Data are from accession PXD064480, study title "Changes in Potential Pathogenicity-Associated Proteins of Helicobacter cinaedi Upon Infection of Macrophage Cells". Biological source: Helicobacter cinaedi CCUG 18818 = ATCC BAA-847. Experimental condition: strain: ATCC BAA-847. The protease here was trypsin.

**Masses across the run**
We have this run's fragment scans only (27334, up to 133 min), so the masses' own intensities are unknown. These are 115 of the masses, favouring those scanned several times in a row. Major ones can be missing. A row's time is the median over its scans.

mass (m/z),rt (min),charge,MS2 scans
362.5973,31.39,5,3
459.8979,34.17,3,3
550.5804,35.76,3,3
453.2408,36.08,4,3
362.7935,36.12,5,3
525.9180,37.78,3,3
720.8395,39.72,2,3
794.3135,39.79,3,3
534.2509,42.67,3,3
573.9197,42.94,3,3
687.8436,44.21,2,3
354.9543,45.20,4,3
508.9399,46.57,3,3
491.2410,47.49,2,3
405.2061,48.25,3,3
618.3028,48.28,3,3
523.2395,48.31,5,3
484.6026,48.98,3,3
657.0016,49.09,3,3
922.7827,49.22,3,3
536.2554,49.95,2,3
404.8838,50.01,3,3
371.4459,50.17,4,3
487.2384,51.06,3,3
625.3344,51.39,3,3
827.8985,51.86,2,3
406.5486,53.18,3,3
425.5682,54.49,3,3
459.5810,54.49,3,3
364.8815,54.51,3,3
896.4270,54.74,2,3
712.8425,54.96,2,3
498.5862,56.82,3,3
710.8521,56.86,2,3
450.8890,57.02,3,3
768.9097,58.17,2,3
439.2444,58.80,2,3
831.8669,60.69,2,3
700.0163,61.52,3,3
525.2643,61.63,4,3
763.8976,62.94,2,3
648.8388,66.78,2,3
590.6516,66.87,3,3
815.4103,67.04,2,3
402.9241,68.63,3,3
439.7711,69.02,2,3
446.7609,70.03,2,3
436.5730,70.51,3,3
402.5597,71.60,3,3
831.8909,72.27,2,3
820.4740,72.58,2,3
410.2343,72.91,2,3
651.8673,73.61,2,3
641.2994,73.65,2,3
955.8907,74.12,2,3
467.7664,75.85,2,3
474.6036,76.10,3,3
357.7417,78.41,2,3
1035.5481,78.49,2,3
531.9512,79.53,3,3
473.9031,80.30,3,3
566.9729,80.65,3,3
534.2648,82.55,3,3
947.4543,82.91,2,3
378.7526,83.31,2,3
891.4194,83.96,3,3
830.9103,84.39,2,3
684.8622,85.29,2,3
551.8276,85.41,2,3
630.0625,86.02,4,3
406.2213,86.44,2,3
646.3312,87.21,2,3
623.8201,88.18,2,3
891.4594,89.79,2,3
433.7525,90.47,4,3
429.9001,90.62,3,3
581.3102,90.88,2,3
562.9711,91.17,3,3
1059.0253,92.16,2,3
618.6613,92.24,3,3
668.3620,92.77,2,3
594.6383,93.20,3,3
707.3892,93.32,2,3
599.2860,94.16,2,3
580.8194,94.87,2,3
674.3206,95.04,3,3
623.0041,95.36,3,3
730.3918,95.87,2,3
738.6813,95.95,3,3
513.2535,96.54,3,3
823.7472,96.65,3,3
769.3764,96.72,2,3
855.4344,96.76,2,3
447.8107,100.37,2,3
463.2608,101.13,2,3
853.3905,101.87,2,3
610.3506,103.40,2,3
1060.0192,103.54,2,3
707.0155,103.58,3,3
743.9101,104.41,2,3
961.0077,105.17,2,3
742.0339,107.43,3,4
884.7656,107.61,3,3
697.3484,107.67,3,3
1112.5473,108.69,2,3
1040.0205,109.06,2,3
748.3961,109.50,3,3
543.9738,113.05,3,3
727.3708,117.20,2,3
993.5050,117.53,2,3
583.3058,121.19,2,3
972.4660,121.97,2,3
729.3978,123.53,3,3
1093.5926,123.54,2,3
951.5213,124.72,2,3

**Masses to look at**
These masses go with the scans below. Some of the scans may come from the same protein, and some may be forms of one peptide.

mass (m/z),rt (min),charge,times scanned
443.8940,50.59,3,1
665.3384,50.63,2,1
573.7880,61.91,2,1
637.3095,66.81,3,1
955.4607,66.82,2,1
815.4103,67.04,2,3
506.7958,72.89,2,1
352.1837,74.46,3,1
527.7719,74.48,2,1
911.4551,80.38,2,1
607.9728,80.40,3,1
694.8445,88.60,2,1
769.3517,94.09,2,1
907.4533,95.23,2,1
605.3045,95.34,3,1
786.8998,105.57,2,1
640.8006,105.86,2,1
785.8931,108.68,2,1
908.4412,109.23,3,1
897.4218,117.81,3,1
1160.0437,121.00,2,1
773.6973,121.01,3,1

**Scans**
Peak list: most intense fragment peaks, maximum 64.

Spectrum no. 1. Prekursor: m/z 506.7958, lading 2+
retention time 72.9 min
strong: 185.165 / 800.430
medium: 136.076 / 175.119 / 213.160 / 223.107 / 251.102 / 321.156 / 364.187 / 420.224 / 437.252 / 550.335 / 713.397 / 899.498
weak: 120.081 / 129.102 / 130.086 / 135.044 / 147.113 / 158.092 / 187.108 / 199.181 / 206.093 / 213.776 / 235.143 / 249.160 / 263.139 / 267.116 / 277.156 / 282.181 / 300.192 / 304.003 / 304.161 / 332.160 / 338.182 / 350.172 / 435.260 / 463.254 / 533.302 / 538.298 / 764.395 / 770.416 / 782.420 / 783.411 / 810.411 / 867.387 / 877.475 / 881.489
Best candidate: IVSYIVYR, 99%
Protein: Fibronectin type III domain protein (HCBAA847_1907, A0AAI8MNT0)
What each peak is:
ion	m/z
imm Y	136.076
y(1)-NH3	158.092
y(1)	175.119
a(2)	185.165
internal VS	187.108
b(2)	213.160
internal SY-CO	223.107
internal VY-CO	235.143
internal YI-CO	249.160
internal SY	251.102
internal VY	263.139
internal YI	277.156
b(3)-H2O	282.181
b(3)	300.192
y(2)-NH3	321.156
internal VSY-H2O	332.160
y(2)	338.182
internal VSY	350.172
internal SYI	364.187
y(3)-NH3	420.224
a(4)	435.260
y(3)	437.252
b(4)	463.254
y(4)-NH3	533.302
y(4)	550.335
y(5)	713.397
y(6)-H2O	782.420
y(6)-NH3	783.411
y(6)	800.430
y(7)-H2O	881.489
y(7)	899.498

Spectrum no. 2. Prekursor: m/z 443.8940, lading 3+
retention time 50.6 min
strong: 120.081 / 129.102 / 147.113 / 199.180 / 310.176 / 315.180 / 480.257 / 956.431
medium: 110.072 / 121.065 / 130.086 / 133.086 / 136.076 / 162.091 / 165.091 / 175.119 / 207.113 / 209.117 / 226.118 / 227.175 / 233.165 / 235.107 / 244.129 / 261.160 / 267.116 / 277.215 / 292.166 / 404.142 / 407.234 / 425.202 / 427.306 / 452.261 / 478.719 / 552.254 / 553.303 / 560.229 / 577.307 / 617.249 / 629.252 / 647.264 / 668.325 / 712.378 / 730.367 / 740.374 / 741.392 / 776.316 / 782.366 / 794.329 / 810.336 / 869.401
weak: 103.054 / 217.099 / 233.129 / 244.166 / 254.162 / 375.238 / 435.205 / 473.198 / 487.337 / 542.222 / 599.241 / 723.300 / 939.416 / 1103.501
Best candidate: ILFSSNDKDYK, 99%
Protein: Fibronectin type III domain protein (HCBAA847_1907, A0AAI8MNT0)
What each peak is:
ion	m/z
imm F	120.081
y(1)-H2O	129.102
y(1)-NH3	130.086
imm Y	136.076
y(1)	147.113
a(2)	199.180
internal FS-CO	207.113
internal FS-H2O	217.099
b(2)	227.175
internal LF-CO	233.165
internal FS	235.107
internal DK	244.129
internal LF	261.160
y(2)-H2O	292.166
y(2)	310.176
internal SSND	404.142
y(3)	425.202
y(7)^2+	435.205
internal NDKD	473.198
y(8)^2+	478.719
y(9)^2+	552.254
y(4)	553.303
y(5)	668.325
y(6)	782.366
y(7)	869.401
y(8)	956.431
y(9)	1103.501

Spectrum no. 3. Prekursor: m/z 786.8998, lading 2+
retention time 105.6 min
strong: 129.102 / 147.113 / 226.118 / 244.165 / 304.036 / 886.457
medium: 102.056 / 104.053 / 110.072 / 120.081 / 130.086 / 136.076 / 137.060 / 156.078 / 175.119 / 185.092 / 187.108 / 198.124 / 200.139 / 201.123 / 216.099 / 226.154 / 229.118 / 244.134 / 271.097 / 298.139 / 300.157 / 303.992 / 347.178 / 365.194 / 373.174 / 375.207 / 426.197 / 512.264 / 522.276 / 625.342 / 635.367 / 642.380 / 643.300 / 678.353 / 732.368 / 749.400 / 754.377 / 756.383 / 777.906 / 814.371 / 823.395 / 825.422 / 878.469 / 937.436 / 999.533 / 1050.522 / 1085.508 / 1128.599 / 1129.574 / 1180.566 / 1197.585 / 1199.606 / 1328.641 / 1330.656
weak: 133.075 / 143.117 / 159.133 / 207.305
Best candidate: GSVEAEIHNLFMPK with an M+1 precursor, 99%
Protein: ATPase (HCCG_00825, A0ABN0BBY3)
What each peak is:
ion	m/z
imm E	102.056
imm M	104.053
imm H	110.072
imm F	120.081
y(1)-H2O	129.102
y(1)-NH3	130.086
y(1)	147.113
internal SV	187.108
internal VE-CO	201.123
b(3)-H2O	226.118
y(2)-H2O	226.154
internal VE	229.118
b(3)	244.134
y(2)	244.165
internal VEA	300.157
internal IHN	365.194
b(4)	373.174
y(3)	375.207
b(5)-H2O	426.197
internal HNLF	512.264
y(4)	522.276
y(5)	635.367
y(6)-NH3	732.368
y(6)	749.400
b(8)	823.395
y(7)	886.457
b(9)	937.436
y(8)	999.533
b(10)	1050.522
y(9)	1128.599
b(11)-NH3	1180.566
b(11)	1197.585
y(10)	1199.606
b(12)	1328.641

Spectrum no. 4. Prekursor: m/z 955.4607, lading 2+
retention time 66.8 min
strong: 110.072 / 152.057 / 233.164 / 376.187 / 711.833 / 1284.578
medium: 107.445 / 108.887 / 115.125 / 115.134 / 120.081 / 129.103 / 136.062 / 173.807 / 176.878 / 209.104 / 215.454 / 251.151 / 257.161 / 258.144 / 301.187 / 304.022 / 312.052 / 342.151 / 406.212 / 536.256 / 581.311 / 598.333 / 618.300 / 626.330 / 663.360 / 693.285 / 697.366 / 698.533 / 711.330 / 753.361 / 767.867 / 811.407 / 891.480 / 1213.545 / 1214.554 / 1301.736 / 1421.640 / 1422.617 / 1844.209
Best candidate: FIDIHANSFSDKEMQK, 90%
Protein: Fibronectin type III domain protein (HCBAA847_1907, A0AAI8MNT0)
What each peak is:
ion	m/z
imm H	110.072
imm F	120.081
y(1)-H2O	129.103
internal HA	209.104
a(2)	233.164
internal IH	251.151
y(2)-H2O	257.161
y(2)-NH3	258.144
b(3)	376.187
y(3)	406.212
a(5)	598.333
b(5)	626.330
y(5)	663.360
b(6)	697.366
y(12)^2+	711.330
y(12)^2+ isotope	711.833
y(13)^2+	767.867
b(7)	811.407
y(10)	1213.545
y(10) isotope	1214.554
y(11)	1284.578
y(12)	1421.640

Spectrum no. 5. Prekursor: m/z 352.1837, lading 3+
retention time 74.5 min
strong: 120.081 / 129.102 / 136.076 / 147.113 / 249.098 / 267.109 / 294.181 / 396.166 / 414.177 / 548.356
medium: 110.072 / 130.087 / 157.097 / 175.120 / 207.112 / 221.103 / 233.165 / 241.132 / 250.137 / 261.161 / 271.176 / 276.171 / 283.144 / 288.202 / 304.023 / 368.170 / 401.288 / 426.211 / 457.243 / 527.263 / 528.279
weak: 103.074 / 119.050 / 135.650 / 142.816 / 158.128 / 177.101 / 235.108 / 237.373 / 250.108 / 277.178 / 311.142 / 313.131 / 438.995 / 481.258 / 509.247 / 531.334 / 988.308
Best candidate: EHFLAYFK, 99%
Protein: ATPase (HCCG_00825, A0ABN0BBY3)
What each peak is:
ion	m/z
imm H	110.072
imm F	120.081
y(1)-H2O	129.102
y(1)-NH3	130.087
imm Y	136.076
y(1)	147.113
internal AY-CO	207.112
internal FL-CO	233.165
internal AY	235.108
b(2)-H2O	249.098
internal FL	261.161
b(2)	267.109
y(2)-H2O	276.171
internal YF-CO	283.144
y(2)	294.181
internal YF	311.142
b(3)-H2O	396.166
b(3)	414.177
y(3)	457.243
b(4)-H2O	509.247
b(4)	527.263
y(4)	528.279

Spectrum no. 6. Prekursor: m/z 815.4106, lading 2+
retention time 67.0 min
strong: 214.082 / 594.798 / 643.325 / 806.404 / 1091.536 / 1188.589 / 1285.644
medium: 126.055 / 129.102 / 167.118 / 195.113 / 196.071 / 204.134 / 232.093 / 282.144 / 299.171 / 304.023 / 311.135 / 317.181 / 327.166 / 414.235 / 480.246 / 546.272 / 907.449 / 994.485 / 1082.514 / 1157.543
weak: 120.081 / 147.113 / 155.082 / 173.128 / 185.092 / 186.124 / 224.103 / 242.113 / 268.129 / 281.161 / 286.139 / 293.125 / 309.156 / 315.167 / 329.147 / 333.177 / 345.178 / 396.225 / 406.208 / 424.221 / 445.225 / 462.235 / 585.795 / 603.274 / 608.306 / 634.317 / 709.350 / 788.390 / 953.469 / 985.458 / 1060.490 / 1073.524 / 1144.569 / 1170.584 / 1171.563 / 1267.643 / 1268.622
Best candidate: GSSLPPPSTPTQFEGK, 99%
Protein: Fibronectin type III domain protein (HCBAA847_1907, A0AAI8MNT0)
What each peak is:
ion	m/z
imm F	120.081
y(1)-H2O	129.102
y(1)	147.113
internal PP-CO	167.118
internal PS	185.092
y(2)-H2O	186.124
internal PP	195.113
y(2)	204.134
b(3)-H2O	214.082
b(3)	232.093
internal PST-H2O	268.129
internal PPS	282.144
internal PST	286.139
y(3)-H2O	315.167
a(4)	317.181
b(4)-H2O	327.166
y(3)	333.177
b(4)	345.178
b(5)-H2O	424.221
y(8)-H2O^2+	445.225
y(4)-H2O	462.235
y(4)	480.246
y(10)^2+	546.272
y(11)-H2O^2+	585.795
y(11)^2+	594.798
internal PTQFE	603.274
y(5)	608.306
y(12)-H2O^2+	634.317
y(12)^2+	643.325
y(6)	709.350
y(7)-H2O	788.390
y(7)	806.404
y(8)	907.449
y(9)	994.485
y(10)-H2O	1073.524
y(10)	1091.536
y(11)-H2O	1170.584
y(11)-NH3	1171.563
y(11)	1188.589
y(12)-H2O	1267.643
y(12)-NH3	1268.622
y(12)	1285.644

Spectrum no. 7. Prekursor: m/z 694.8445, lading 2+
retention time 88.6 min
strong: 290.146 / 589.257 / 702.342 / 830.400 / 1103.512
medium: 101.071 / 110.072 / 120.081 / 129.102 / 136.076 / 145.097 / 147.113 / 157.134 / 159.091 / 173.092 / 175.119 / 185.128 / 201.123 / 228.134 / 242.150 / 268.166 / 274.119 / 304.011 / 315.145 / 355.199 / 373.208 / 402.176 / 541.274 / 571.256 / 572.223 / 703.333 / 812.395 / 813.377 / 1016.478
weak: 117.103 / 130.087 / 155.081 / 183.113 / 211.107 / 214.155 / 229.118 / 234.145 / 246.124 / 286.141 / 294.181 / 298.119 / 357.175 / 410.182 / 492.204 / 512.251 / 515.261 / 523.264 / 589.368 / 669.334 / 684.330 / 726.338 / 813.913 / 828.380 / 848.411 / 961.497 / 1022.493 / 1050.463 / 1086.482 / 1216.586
Best candidate: ATLSWQIPSDDR, 99%
Protein: Fibronectin type III domain protein (HCBAA847_1907, A0AAI8MNT0)
What each peak is:
ion	m/z
imm Q	101.071
a(2)	145.097
b(2)-H2O	155.081
imm W	159.091
b(2)	173.092
y(1)	175.119
internal LS-H2O	183.113
internal LS	201.123
internal QI-CO	214.155
internal QI	242.150
internal SW-CO	246.124
b(3)-H2O	268.166
internal SW	274.119
y(2)	290.146
internal WQ	315.145
b(4)-H2O	355.199
b(4)	373.208
internal SWQ	402.176
y(4)	492.204
internal LSWQ	515.261
b(5)-H2O	541.274
y(5)	589.257
b(6)-H2O	669.334
y(6)-H2O	684.330
y(6)	702.342
y(7)-H2O	812.395
y(7)-NH3	813.377
y(7)	830.400
y(8)	1016.478
y(9)-NH3	1086.482
y(9)	1103.512
y(10)	1216.586

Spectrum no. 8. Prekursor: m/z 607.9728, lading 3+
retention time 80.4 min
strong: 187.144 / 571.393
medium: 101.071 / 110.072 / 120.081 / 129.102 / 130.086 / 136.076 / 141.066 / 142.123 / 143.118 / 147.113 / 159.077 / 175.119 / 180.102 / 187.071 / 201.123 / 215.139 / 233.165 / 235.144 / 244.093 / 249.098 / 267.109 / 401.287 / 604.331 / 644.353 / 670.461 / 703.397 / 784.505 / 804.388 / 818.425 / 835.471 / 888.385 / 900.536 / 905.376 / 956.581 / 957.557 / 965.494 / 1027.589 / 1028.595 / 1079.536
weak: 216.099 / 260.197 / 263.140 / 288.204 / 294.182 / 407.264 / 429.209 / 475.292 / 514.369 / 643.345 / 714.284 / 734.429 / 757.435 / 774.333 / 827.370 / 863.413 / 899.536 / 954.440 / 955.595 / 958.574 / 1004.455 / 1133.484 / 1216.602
Best candidate: TIYVEHNFDVENTIK, 99%
Protein: ATPase (HCCG_00825, A0ABN0BBY3)
What each peak is:
ion	m/z
imm H	110.072
imm F	120.081
y(1)-H2O	129.102
y(1)-NH3	130.086
imm Y	136.076
y(1)	147.113
a(2)	187.144
b(2)	215.139
y(2)	260.197
b(7)^2+	429.209
y(4)	475.292
y(5)	604.331
y(6)	703.397
y(13)^2+	804.388
y(7)	818.425
y(8)	965.494
y(9)	1079.536
y(10)	1216.602
Probably mixed in: GEAGDNVGILLR [z=2] - y(1) 175.119, b(2) 187.071, y(2) 288.204, y(3) 401.287, y(4) 514.369, y(5) 571.393, y(6) 670.461, y(7) 784.505, y(8) 899.536, y(10) 1027.589

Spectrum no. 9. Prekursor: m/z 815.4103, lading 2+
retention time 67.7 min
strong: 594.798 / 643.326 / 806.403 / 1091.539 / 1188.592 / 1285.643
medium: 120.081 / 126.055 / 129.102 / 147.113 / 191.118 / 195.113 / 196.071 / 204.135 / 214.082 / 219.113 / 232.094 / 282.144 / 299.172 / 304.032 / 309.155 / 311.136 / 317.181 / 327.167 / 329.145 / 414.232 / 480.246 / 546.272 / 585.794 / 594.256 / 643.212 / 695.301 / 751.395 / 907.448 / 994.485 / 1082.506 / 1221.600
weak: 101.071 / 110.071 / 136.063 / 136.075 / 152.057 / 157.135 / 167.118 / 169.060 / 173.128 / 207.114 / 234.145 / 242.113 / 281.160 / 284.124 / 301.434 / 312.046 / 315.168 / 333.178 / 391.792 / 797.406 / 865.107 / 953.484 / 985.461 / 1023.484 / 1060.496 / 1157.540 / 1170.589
The same precursor as scan 6. The peaks in common include scan 6's y(8), y(9), y(10), y(10)^2+, y(11), y(11)^2+, y(12) and y(12)^2+.
Best candidate: GSSLPPPSTPTQFEGK, 99%
Protein: Fibronectin type III domain protein (HCBAA847_1907, A0AAI8MNT0)
What each peak is:
ion	m/z
imm Q	101.071
imm F	120.081
y(1)-H2O	129.102
y(1)	147.113
internal PP-CO	167.118
internal PP	195.113
y(2)	204.135
b(3)-H2O	214.082
b(3)	232.094
internal PPS	282.144
y(3)-H2O	315.168
b(4)-H2O	327.167
y(3)	333.178
y(4)	480.246
y(10)^2+	546.272
y(11)-H2O^2+	585.794
y(11)^2+	594.798
y(12)^2+	643.326
y(7)	806.403
y(8)	907.448
y(9)	994.485
y(10)	1091.539
y(11)-H2O	1170.589
y(11)	1188.592
y(12)	1285.643

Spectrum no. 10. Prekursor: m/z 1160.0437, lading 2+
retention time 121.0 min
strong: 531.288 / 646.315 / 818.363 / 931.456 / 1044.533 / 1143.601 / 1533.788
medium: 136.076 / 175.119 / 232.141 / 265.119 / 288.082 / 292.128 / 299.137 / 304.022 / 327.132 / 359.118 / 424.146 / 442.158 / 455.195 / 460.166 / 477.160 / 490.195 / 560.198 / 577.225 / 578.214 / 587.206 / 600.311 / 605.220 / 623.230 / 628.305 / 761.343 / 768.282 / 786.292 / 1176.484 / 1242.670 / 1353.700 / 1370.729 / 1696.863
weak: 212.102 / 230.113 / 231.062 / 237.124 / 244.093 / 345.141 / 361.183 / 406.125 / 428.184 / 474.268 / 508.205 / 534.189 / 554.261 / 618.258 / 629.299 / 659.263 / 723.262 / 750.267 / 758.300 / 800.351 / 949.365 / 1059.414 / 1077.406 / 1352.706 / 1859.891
Best candidate: DDGATYYYQVVLLGDN(+0.98)GLEGR, 99%
Protein: Fibronectin type III domain protein (HCBAA847_1907, A0AAI8MNT0)
What each peak is:
ion	m/z
imm Y	136.076
y(1)	175.119
internal GAT-H2O	212.102
internal GAT	230.113
b(2)	231.062
y(2)	232.141
internal TY-CO	237.124
internal DGA	244.093
internal TY	265.119
b(3)	288.082
internal YQ	292.128
internal YY-CO	299.137
internal YY	327.132
internal DGAT	345.141
b(4)	359.118
y(3)	361.183
internal TYY	428.184
b(5)-H2O	442.158
internal YYQ	455.195
b(5)	460.166
y(4)	474.268
internal YYY	490.195
y(5)	531.288
internal YYQV	554.261
b(6)-H2O	605.220
internal YYYQ	618.258
b(6)	623.230
y(6)-H2O	628.305
y(6)	646.315
a(7)	758.300
y(7)	761.343
b(7)-H2O	768.282
b(7)	786.292
y(8)-H2O	800.351
y(8)	818.363
y(9)	931.456
b(8)	949.365
y(10)	1044.533
b(9)-H2O	1059.414
b(9)	1077.406
y(11)	1143.601
b(10)	1176.484
y(12)	1242.670
y(13)-H2O	1352.706
y(13)-NH3	1353.700
y(13)	1370.729
y(14)	1533.788
y(15)	1696.863

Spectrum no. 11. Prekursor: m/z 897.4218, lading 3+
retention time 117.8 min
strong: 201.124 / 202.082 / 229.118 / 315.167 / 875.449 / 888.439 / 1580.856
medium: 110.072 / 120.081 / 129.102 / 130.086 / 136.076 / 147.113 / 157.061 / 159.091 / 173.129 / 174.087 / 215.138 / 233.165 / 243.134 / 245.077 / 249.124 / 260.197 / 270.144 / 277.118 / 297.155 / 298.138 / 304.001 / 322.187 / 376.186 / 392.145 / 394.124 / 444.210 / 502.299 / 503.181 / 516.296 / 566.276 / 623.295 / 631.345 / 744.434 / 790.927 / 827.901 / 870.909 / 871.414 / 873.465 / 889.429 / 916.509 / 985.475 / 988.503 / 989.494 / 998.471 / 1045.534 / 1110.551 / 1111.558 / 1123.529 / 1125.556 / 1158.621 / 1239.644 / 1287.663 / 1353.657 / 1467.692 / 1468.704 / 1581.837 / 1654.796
Best candidate: NSLEFEDLSWNDIHDELENQLK with an M+2 precursor, 60%; or NSLEFEDLSWN(+0.98)DIHDELENQLK with an M+1 precursor, 40%
Protein: ATPase (HCCG_00825, A0ABN0BBY3)
What each peak is (top candidate):
ion	m/z
imm H	110.072
imm F	120.081
y(1)-H2O	129.102
y(1)-NH3	130.086
y(1)	147.113
imm W	159.091
a(2)	174.087
b(2)	202.082
y(2)	260.197
b(3)-H2O	297.155
b(3)-NH3	298.138
b(3)	315.167
internal FED	392.145
b(4)	444.210
y(4)	502.299
y(5)	631.345
y(6)	744.434
y(14)^2+	870.909
y(14)^2+ isotope	871.414
y(7)	873.465
y(8)	988.503
y(9)	1125.556
y(11)	1353.657
y(12)	1467.692
y(12) isotope	1468.704

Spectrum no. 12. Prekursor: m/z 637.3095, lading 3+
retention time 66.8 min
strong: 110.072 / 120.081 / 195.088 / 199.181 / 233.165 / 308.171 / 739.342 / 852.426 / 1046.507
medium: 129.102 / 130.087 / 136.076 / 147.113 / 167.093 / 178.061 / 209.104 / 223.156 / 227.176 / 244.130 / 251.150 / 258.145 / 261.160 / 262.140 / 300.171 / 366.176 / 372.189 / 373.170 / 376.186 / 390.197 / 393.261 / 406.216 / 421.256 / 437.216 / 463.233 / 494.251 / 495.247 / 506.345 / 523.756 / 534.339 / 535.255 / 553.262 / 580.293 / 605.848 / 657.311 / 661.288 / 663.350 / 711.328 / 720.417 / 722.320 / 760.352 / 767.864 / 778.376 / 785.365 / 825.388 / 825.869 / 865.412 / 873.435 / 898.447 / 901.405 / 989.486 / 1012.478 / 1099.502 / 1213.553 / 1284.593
The same neutral mass as scan 4, at another charge and at about the same time. Recurring here: scan 4's b(3), y(3), y(5), y(10), y(11), y(12)^2+ and y(13)^2+.
Best candidate: FIDIHANSFSDKEMQK, 99%
Protein: Fibronectin type III domain protein (HCBAA847_1907, A0AAI8MNT0)
What each peak is:
ion	m/z
imm H	110.072
imm F	120.081
y(1)-H2O	129.102
y(1)-NH3	130.087
y(1)	147.113
a(2)	233.165
y(2)-NH3	258.145
b(2)	261.160
internal DIH	366.176
internal DKE	373.170
b(3)	376.186
y(3)	406.216
internal DIHA	437.216
y(4)	535.255
y(5)	663.350
y(12)^2+	711.328
y(13)^2+	767.864
y(6)	778.376
y(14)^2+	825.388
y(7)	865.412
b(8)	898.447
y(8)	1012.478
y(9)	1099.502
y(10)	1213.553
y(11)	1284.593

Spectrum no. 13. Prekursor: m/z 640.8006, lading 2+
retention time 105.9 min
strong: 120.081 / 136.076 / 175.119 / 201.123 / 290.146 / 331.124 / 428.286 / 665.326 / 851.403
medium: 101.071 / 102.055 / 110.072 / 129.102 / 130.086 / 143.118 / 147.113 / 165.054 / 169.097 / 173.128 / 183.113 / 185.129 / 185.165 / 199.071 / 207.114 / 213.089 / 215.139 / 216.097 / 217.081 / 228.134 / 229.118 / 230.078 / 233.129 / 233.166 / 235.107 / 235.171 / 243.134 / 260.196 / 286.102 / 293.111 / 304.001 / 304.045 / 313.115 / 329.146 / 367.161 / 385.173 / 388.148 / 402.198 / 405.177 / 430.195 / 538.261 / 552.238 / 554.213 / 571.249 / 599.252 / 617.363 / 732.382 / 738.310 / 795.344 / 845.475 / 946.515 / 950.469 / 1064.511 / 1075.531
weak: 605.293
Best candidate: TN(+0.98)NVWLFDDR, 98%
Protein: ATPase (HCCG_00825, A0ABN0BBY3)
What each peak is:
ion	m/z
imm F	120.081
y(1)	175.119
b(2)-H2O	199.071
b(2)	217.081
internal N(+0.98)N	230.078
y(2)	290.146
b(3)-H2O	313.115
internal N(+0.98)NV	329.146
b(3)	331.124
y(3)-NH3	388.148
a(4)	402.198
y(3)	405.177
b(4)	430.195
y(4)	552.238
b(5)-NH3	599.252
y(5)	665.326
y(6)	851.403
y(7)	950.469
y(8)	1064.511

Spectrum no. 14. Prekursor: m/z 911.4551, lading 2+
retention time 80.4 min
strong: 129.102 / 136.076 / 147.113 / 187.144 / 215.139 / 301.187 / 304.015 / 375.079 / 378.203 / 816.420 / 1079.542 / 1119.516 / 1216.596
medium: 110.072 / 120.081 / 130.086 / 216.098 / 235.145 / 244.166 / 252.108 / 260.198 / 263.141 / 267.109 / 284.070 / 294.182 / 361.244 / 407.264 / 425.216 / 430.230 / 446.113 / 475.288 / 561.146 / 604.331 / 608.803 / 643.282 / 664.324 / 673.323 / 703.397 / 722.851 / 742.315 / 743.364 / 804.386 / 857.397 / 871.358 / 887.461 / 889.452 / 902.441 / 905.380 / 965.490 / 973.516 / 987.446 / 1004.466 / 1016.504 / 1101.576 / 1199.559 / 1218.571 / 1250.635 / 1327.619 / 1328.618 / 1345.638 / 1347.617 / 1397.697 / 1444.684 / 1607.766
The same neutral mass as scan 8, in a different charge state and at about the same time. Recurring here: that scan's y(2), y(4), y(5), y(6), y(8), y(9), y(10) and y(13)^2+.
Best candidate: TIYVEHNFDVENTIK, 99%
Protein: ATPase (HCCG_00825, A0ABN0BBY3)
What each peak is:
ion	m/z
imm H	110.072
imm F	120.081
y(1)-H2O	129.102
y(1)-NH3	130.086
imm Y	136.076
y(1)	147.113
a(2)	187.144
b(2)	215.139
internal NT	216.098
internal YV-CO	235.145
internal HN	252.108
y(2)	260.198
internal YV	263.141
internal EH	267.109
y(3)	361.244
b(3)	378.203
y(4)	475.288
y(5)	604.331
y(10)^2+	608.803
y(11)-H2O^2+	664.324
y(11)^2+	673.323
y(6)	703.397
y(12)^2+	722.851
b(6)	743.364
y(13)^2+	804.386
p-H2O^2+	902.441
y(8)	965.490
b(8)-NH3	987.446
y(9)	1079.542
b(9)	1119.516
y(10)-NH3	1199.559
y(10)	1216.596
b(10)	1218.571
y(11)-H2O	1327.619
y(11)-NH3	1328.618
y(11)	1345.638
b(11)	1347.617
y(13)	1607.766

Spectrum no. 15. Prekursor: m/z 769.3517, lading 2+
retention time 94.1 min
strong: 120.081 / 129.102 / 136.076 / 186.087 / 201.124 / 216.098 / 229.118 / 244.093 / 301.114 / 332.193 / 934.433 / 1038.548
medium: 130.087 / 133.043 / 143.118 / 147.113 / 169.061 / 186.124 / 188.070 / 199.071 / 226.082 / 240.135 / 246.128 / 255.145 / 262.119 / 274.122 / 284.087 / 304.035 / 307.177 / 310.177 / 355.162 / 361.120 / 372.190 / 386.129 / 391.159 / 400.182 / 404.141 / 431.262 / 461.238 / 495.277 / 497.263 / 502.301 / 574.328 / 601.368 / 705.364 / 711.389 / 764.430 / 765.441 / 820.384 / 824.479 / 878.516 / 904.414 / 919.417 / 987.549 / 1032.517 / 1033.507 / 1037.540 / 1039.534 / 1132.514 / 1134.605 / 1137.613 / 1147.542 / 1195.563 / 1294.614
Best candidate: NEFNVNDMLENAK, 99%
Protein: ATPase (HCCG_00825, A0ABN0BBY3)
What each peak is:
ion	m/z
imm F	120.081
y(1)-H2O	129.102
y(1)-NH3	130.087
y(1)	147.113
y(2)-NH3	201.124
a(2)	216.098
b(2)-H2O	226.082
b(2)	244.093
y(3)	332.193
internal NDM	361.120
b(3)	391.159
y(4)	461.238
y(5)	574.328
y(6)	705.364
y(7)	820.384
y(8)	934.433
y(9)	1033.507
y(10)	1147.542
y(11)	1294.614
Probably mixed in: GQDVVC(+57.02)IYVAVGQK [z=2] - b(2) 186.087, b(3) 301.114, b(4) 400.182, y(4) 431.262, y(5) 502.301, y(6) 601.368, y(7) 764.430, y(9) 1037.540

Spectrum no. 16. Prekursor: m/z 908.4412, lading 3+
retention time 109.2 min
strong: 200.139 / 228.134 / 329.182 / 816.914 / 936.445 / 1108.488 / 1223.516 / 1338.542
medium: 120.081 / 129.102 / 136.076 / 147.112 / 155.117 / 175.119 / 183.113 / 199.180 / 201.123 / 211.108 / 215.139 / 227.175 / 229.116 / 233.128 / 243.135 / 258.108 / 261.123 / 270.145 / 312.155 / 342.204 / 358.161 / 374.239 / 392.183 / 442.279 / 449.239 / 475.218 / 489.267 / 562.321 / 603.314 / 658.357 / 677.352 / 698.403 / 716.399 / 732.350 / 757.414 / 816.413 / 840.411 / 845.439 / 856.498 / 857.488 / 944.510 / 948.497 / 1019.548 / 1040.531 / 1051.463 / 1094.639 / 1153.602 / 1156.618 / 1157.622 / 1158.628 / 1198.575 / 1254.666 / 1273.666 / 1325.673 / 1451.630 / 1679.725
Best candidate: NITPYVDKIEVIDN(+0.98)GDGFNEDNLK, 98%
Protein: ATPase (HCCG_00825, A0ABN0BBY3)
What each peak is:
ion	m/z
imm F	120.081
y(1)-H2O	129.102
imm Y	136.076
y(1)	147.112
a(2)	200.139
internal EV-CO	201.123
b(2)-NH3	211.108
internal IT	215.139
b(2)	228.134
internal EV	229.116
internal PY-CO	233.128
internal IE	243.135
internal PY	261.123
b(3)-NH3	312.155
b(3)	329.182
internal IEV	342.204
y(3)	374.239
internal PYVD	475.218
y(4)	489.267
internal PYVDK	603.314
internal PYVDKI	716.399
y(6)	732.350
y(8)	936.445
y(9)	1051.463
y(10)	1108.488
y(11)	1223.516
b(11)-H2O	1254.666
y(12)	1338.542
y(13)	1451.630
y(15)	1679.725

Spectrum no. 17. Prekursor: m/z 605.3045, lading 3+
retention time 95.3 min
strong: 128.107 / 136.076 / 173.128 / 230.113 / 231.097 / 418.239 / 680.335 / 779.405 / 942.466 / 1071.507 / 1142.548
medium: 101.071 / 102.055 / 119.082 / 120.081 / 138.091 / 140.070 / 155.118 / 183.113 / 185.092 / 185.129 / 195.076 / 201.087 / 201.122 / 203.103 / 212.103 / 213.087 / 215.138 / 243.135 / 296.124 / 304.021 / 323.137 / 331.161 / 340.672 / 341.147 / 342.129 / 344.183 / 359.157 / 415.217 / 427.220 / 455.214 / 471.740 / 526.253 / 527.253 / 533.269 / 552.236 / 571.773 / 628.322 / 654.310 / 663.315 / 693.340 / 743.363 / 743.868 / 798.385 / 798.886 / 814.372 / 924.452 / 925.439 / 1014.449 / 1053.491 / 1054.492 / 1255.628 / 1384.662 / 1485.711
Best candidate: VTQTELAEYVFDRDK, 99%
Protein: ATPase (HCCG_00825, A0ABN0BBY3)
What each peak is:
ion	m/z
imm Q	101.071
imm E	102.055
imm F	120.081
imm Y	136.076
a(2)	173.128
b(2)-H2O	183.113
internal LA	185.129
internal AE	201.087
b(2)	201.122
internal TE-CO	203.103
internal TQ-H2O	212.103
internal TE-H2O	213.087
internal EL-CO	215.138
internal TQ	230.113
internal TE	231.097
internal EL	243.135
internal TQT	331.161
y(5)^2+	340.672
internal QTE-H2O	341.147
internal TEL	344.183
internal QTE	359.157
internal TELA	415.217
y(3)	418.239
y(7)^2+	471.740
y(8)-H2O^2+	527.253
y(4)	533.269
y(9)^2+	571.773
y(10)^2+	628.322
y(5)-NH3	663.315
y(5)	680.335
y(12)^2+	743.363
y(12)^2+ isotope	743.868
y(6)	779.405
y(13)-H2O^2+	798.385
y(13)-NH3^2+	798.886
y(7)-H2O	924.452
y(7)-NH3	925.439
y(7)	942.466
y(8)-H2O	1053.491
y(8)-NH3	1054.492
y(8)	1071.507
y(9)	1142.548
y(10)	1255.628
y(11)	1384.662
y(12)	1485.711

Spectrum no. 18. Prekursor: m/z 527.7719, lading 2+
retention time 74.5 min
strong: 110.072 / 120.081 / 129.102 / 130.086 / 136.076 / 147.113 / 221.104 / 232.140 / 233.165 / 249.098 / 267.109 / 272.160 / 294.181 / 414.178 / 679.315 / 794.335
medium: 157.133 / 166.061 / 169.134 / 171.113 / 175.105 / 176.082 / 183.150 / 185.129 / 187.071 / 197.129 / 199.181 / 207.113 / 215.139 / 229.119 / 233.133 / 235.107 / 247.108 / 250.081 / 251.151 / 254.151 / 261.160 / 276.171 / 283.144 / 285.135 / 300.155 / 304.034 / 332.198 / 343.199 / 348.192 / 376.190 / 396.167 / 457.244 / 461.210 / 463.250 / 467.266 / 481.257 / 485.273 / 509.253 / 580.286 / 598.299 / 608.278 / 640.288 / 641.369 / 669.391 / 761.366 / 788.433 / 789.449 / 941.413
Same neutral mass as scan 5, at another charge and at about the same time. Recurring here: that scan's b(2), b(3), y(1), y(2) and y(3).
Best candidate: EHFLAYFK, 99%
Protein: ATPase (HCCG_00825, A0ABN0BBY3)
What each peak is:
ion	m/z
imm H	110.072
imm F	120.081
y(1)-H2O	129.102
y(1)-NH3	130.086
imm Y	136.076
y(1)	147.113
internal LA-CO	157.133
internal LA	185.129
internal AY-CO	207.113
internal AY	235.107
b(2)-H2O	249.098
b(2)	267.109
y(2)-H2O	276.171
internal HF	285.135
y(2)	294.181
internal FLA	332.198
internal LAY	348.192
b(3)-H2O	396.167
b(3)	414.178
y(3)	457.244
y(7)^2+	463.250
b(4)-H2O	509.253
b(5)-H2O	580.286
b(5)	598.299
y(5)	641.369
b(6)	761.366
y(6)	788.433
Probably mixed in: IFDAFNDGR [z=2] - y(2) 232.140, b(2) 261.160, y(4) 461.210, y(5) 608.278, y(6) 679.315, y(8) 941.413

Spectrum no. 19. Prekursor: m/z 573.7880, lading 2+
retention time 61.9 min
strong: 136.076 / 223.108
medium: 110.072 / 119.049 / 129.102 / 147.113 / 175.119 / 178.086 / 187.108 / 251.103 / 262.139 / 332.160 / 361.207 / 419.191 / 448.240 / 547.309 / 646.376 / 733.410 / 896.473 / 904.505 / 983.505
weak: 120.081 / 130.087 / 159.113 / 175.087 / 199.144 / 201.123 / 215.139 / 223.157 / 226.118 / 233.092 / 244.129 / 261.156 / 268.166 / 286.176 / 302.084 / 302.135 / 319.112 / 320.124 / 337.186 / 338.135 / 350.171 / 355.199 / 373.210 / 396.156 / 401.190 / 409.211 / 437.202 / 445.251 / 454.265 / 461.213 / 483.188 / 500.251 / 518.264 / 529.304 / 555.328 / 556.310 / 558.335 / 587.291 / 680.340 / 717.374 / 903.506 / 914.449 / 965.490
Best candidate: YSYSVVSVDK, 99%
Protein: Fibronectin type III domain protein (HCBAA847_1907, A0AAI8MNT0)
What each peak is:
ion	m/z
y(1)-H2O	129.102
y(1)-NH3	130.087
imm Y	136.076
y(1)	147.113
internal SV-CO	159.113
internal SV	187.108
internal VV	199.144
a(2)	223.108
b(2)-H2O	233.092
y(2)-H2O	244.129
b(2)	251.103
y(2)	262.139
internal SVV-H2O	268.166
internal SVV	286.176
internal SVD	302.135
internal SYS-H2O	320.124
internal YSV-H2O	332.160
internal SYS	338.135
internal YSV	350.171
y(3)	361.207
internal SVVS	373.210
b(3)-H2O	396.156
internal SYSV	437.202
y(4)	448.240
b(4)-H2O	483.188
y(5)	547.309
y(6)	646.376
y(7)	733.410
y(8)	896.473
y(9)-H2O	965.490
y(9)	983.505

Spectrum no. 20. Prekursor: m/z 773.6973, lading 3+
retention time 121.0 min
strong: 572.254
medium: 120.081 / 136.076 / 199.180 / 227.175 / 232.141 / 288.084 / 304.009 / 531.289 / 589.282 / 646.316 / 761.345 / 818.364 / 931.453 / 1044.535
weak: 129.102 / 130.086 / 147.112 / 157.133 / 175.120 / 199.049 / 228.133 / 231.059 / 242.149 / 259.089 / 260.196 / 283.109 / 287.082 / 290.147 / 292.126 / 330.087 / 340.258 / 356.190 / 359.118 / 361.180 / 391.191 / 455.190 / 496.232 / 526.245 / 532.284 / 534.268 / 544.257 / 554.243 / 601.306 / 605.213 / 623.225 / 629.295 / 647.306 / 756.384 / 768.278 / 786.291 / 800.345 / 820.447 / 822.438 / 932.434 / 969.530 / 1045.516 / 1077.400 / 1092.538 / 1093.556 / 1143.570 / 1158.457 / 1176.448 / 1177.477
The same neutral mass as scan 10, at another charge and at about the same time. Shared peaks include that scan's y(2), y(3), y(5), y(6), y(7), y(8), y(9) and y(10).
Best candidate: DDGATYYYQVVLLGDN(+0.98)GLEGR, 99%
Protein: Fibronectin type III domain protein (HCBAA847_1907, A0AAI8MNT0)
What each peak is:
ion	m/z
imm Y	136.076
y(1)	175.120
b(2)	231.059
y(2)	232.141
b(3)	288.084
b(4)	359.118
y(3)	361.180
internal YYQ	455.190
y(5)	531.289
b(6)-H2O	605.213
b(6)	623.225
y(6)-NH3	629.295
y(6)	646.316
y(7)	761.345
b(7)-H2O	768.278
b(7)	786.291
y(8)-H2O	800.345
y(8)	818.364
y(9)	931.453
y(10)	1044.535
b(9)	1077.400
b(10)-H2O	1158.457

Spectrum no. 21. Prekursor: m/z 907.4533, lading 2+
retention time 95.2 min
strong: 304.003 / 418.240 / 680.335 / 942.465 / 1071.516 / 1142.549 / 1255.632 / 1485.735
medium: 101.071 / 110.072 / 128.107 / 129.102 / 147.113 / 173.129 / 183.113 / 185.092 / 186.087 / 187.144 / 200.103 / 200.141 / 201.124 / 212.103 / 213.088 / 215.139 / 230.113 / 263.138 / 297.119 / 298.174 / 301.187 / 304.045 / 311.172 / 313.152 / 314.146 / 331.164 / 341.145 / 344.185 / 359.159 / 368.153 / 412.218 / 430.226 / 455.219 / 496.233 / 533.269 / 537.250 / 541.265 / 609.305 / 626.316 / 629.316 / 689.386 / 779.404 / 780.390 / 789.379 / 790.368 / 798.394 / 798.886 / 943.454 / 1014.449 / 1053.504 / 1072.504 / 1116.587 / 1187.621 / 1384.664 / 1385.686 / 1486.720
The same neutral mass as scan 17, in a different charge state and at about the same time. Recurring here: that scan's y(5), y(6), y(7), y(8), y(9), y(10), y(11) and y(12).
Best candidate: VTQTELAEYVFDRDK, 99%
Protein: ATPase (HCCG_00825, A0ABN0BBY3)
What each peak is:
ion	m/z
imm Q	101.071
y(1)-H2O	129.102
y(1)	147.113
a(2)	173.129
b(2)-H2O	183.113
b(2)	201.124
internal TQ-H2O	212.103
internal TQ	230.113
internal YV	263.138
a(3)	301.187
b(3)-H2O	311.172
internal TQT-H2O	313.152
internal TQT	331.164
b(4)-H2O	412.218
y(3)	418.240
b(4)	430.226
y(4)	533.269
b(5)-H2O	541.265
y(5)	680.335
y(6)	779.404
y(13)-H2O^2+	798.394
y(13)-NH3^2+	798.886
y(7)	942.465
y(8)-H2O	1053.504
y(8)	1071.516
y(9)	1142.549
y(10)	1255.632
y(11)	1384.664
y(12)	1485.735

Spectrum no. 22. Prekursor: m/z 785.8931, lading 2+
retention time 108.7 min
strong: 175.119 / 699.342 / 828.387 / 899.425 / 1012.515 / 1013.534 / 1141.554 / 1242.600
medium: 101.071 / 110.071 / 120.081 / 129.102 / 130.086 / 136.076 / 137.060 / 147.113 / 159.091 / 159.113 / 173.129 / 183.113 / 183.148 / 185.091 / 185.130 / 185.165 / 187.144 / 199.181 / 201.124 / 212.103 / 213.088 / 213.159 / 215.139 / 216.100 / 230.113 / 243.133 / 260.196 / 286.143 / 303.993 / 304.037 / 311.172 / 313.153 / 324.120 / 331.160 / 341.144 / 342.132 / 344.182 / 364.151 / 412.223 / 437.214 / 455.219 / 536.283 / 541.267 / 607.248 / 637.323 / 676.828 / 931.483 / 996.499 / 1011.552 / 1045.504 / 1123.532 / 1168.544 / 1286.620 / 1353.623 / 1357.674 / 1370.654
Compared with scan 17, this peptide measures about 243.12 Da lighter. The peaks in common include that scan's b(2). Shifted by that mass: that scan's y(3) to 175.119 (y(1) here), y(5) to 437.214 (y(3) here), y(6) to 536.283 (y(4) here), y(7) to 699.342 (y(5) here), y(8) to 828.387 (y(6) here).
Best candidate: VTQTELAEYVFDR, 99%
Protein: ATPase (HCCG_00825, A0ABN0BBY3)
What each peak is:
ion	m/z
imm Q	101.071
imm F	120.081
imm Y	136.076
a(2)	173.129
y(1)	175.119
b(2)-H2O	183.113
internal LA	185.130
b(2)	201.124
internal TQ-H2O	212.103
internal EL-CO	215.139
internal TQ	230.113
internal EL	243.133
b(3)-H2O	311.172
internal TQT	331.160
internal TEL	344.182
internal AEY	364.151
b(4)-H2O	412.223
y(3)	437.214
y(4)	536.283
b(5)-H2O	541.267
y(11)-H2O^2+	676.828
y(5)	699.342
y(6)	828.387
y(7)	899.425
y(8)	1012.515
y(9)-H2O	1123.532
y(9)	1141.554
y(10)	1242.600
y(11)-NH3	1353.623
y(11)	1370.654

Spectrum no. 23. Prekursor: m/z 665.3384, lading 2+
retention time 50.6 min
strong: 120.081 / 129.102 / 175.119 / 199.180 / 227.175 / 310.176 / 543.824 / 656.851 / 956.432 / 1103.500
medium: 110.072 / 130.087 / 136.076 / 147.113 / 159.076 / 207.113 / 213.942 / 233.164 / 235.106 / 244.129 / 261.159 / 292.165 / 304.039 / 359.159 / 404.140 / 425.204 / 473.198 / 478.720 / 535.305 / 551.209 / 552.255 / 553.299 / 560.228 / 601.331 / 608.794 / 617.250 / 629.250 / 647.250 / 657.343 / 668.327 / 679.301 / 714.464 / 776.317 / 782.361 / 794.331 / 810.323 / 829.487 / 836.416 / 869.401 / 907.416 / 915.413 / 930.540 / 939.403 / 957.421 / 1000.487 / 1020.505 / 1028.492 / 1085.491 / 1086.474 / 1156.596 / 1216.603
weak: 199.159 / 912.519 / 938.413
Same neutral mass as scan 2, in a different charge state and at about the same time. Recurring here: scan 2's y(4), y(5), y(6), y(7), y(8), y(8)^2+, y(9) and y(9)^2+.
Best candidate: ILFSSNDKDYK, 99%
Protein: Fibronectin type III domain protein (HCBAA847_1907, A0AAI8MNT0)
What each peak is:
ion	m/z
imm F	120.081
y(1)-H2O	129.102
y(1)-NH3	130.087
imm Y	136.076
y(1)	147.113
a(2)	199.180
internal FS-CO	207.113
b(2)	227.175
internal LF-CO	233.164
internal FS	235.106
internal DK	244.129
internal LF	261.159
y(2)-H2O	292.165
y(2)	310.176
internal DKD	359.159
internal SSND	404.140
y(3)	425.204
internal NDKD	473.198
y(8)^2+	478.720
y(9)^2+	552.255
y(4)	553.299
y(10)^2+	608.794
y(5)	668.327
y(6)	782.361
y(7)	869.401
y(8)-NH3	939.403
y(8)	956.432
b(9)	1020.505
y(9)-H2O	1085.491
y(9)-NH3	1086.474
y(9)	1103.500

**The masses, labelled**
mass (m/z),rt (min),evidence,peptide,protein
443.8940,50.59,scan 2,ILFSSNDKDYK,Fibronectin type III domain protein (A0AAI8MNT0)
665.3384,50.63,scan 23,ILFSSNDKDYK,Fibronectin type III domain protein (A0AAI8MNT0)
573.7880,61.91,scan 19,YSYSVVSVDK,Fibronectin type III domain protein (A0AAI8MNT0)
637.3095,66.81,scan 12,FIDIHANSFSDKEMQK,Fibronectin type III domain protein (A0AAI8MNT0)
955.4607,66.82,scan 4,FIDIHANSFSDKEMQK,Fibronectin type III domain protein (A0AAI8MNT0)
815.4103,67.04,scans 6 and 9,GSSLPPPSTPTQFEGK,Fibronectin type III domain protein (A0AAI8MNT0)
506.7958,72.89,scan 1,IVSYIVYR,Fibronectin type III domain protein (A0AAI8MNT0)
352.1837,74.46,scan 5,EHFLAYFK,ATPase (A0ABN0BBY3)
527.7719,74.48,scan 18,EHFLAYFK,ATPase (A0ABN0BBY3)
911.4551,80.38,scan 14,TIYVEHNFDVENTIK,ATPase (A0ABN0BBY3)
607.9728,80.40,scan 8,TIYVEHNFDVENTIK,ATPase (A0ABN0BBY3)
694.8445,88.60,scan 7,ATLSWQIPSDDR,Fibronectin type III domain protein (A0AAI8MNT0)
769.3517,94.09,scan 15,NEFNVNDMLENAK,ATPase (A0ABN0BBY3)
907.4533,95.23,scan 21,VTQTELAEYVFDRDK,ATPase (A0ABN0BBY3)
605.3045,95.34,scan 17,VTQTELAEYVFDRDK,ATPase (A0ABN0BBY3)
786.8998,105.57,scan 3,GSVEAEIHNLFMPK with an M+1 precursor,ATPase (A0ABN0BBY3)
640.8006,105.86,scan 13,TN(+0.98)NVWLFDDR,ATPase (A0ABN0BBY3)
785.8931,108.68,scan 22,VTQTELAEYVFDR,ATPase (A0ABN0BBY3)
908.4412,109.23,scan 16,NITPYVDKIEVIDN(+0.98)GDGFNEDNLK,ATPase (A0ABN0BBY3)
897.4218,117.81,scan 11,NSLEFEDLSWNDIHDELENQLK with an M+2 precursor (uncertain),ATPase (A0ABN0BBY3)
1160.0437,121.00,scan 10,DDGATYYYQVVLLGDN(+0.98)GLEGR,Fibronectin type III domain protein (A0AAI8MNT0)
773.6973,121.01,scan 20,DDGATYYYQVVLLGDN(+0.98)GLEGR,Fibronectin type III domain protein (A0AAI8MNT0)

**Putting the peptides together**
- Scans 1, 2, 4, 6, 7, 9, 10, 12, 19, 20 and 23: 7 peptides of Fibronectin type III domain protein (HCBAA847_1907, A0AAI8MNT0). These scans cover residues 266-276, 294-314, 322-337, 343-362, 374-389 and 393-402 of its 418 residues.
- Scans 3, 5, 8, 11, 13, 14, 15, 16, 17, 18, 21 and 22: 9 peptides of ATPase (HCCG_00825, A0ABN0BBY3). These scans cover residues 55-78, 160-167, 281-317, 338-350, 378-392, 404-417 and 428-437 of its 594 residues.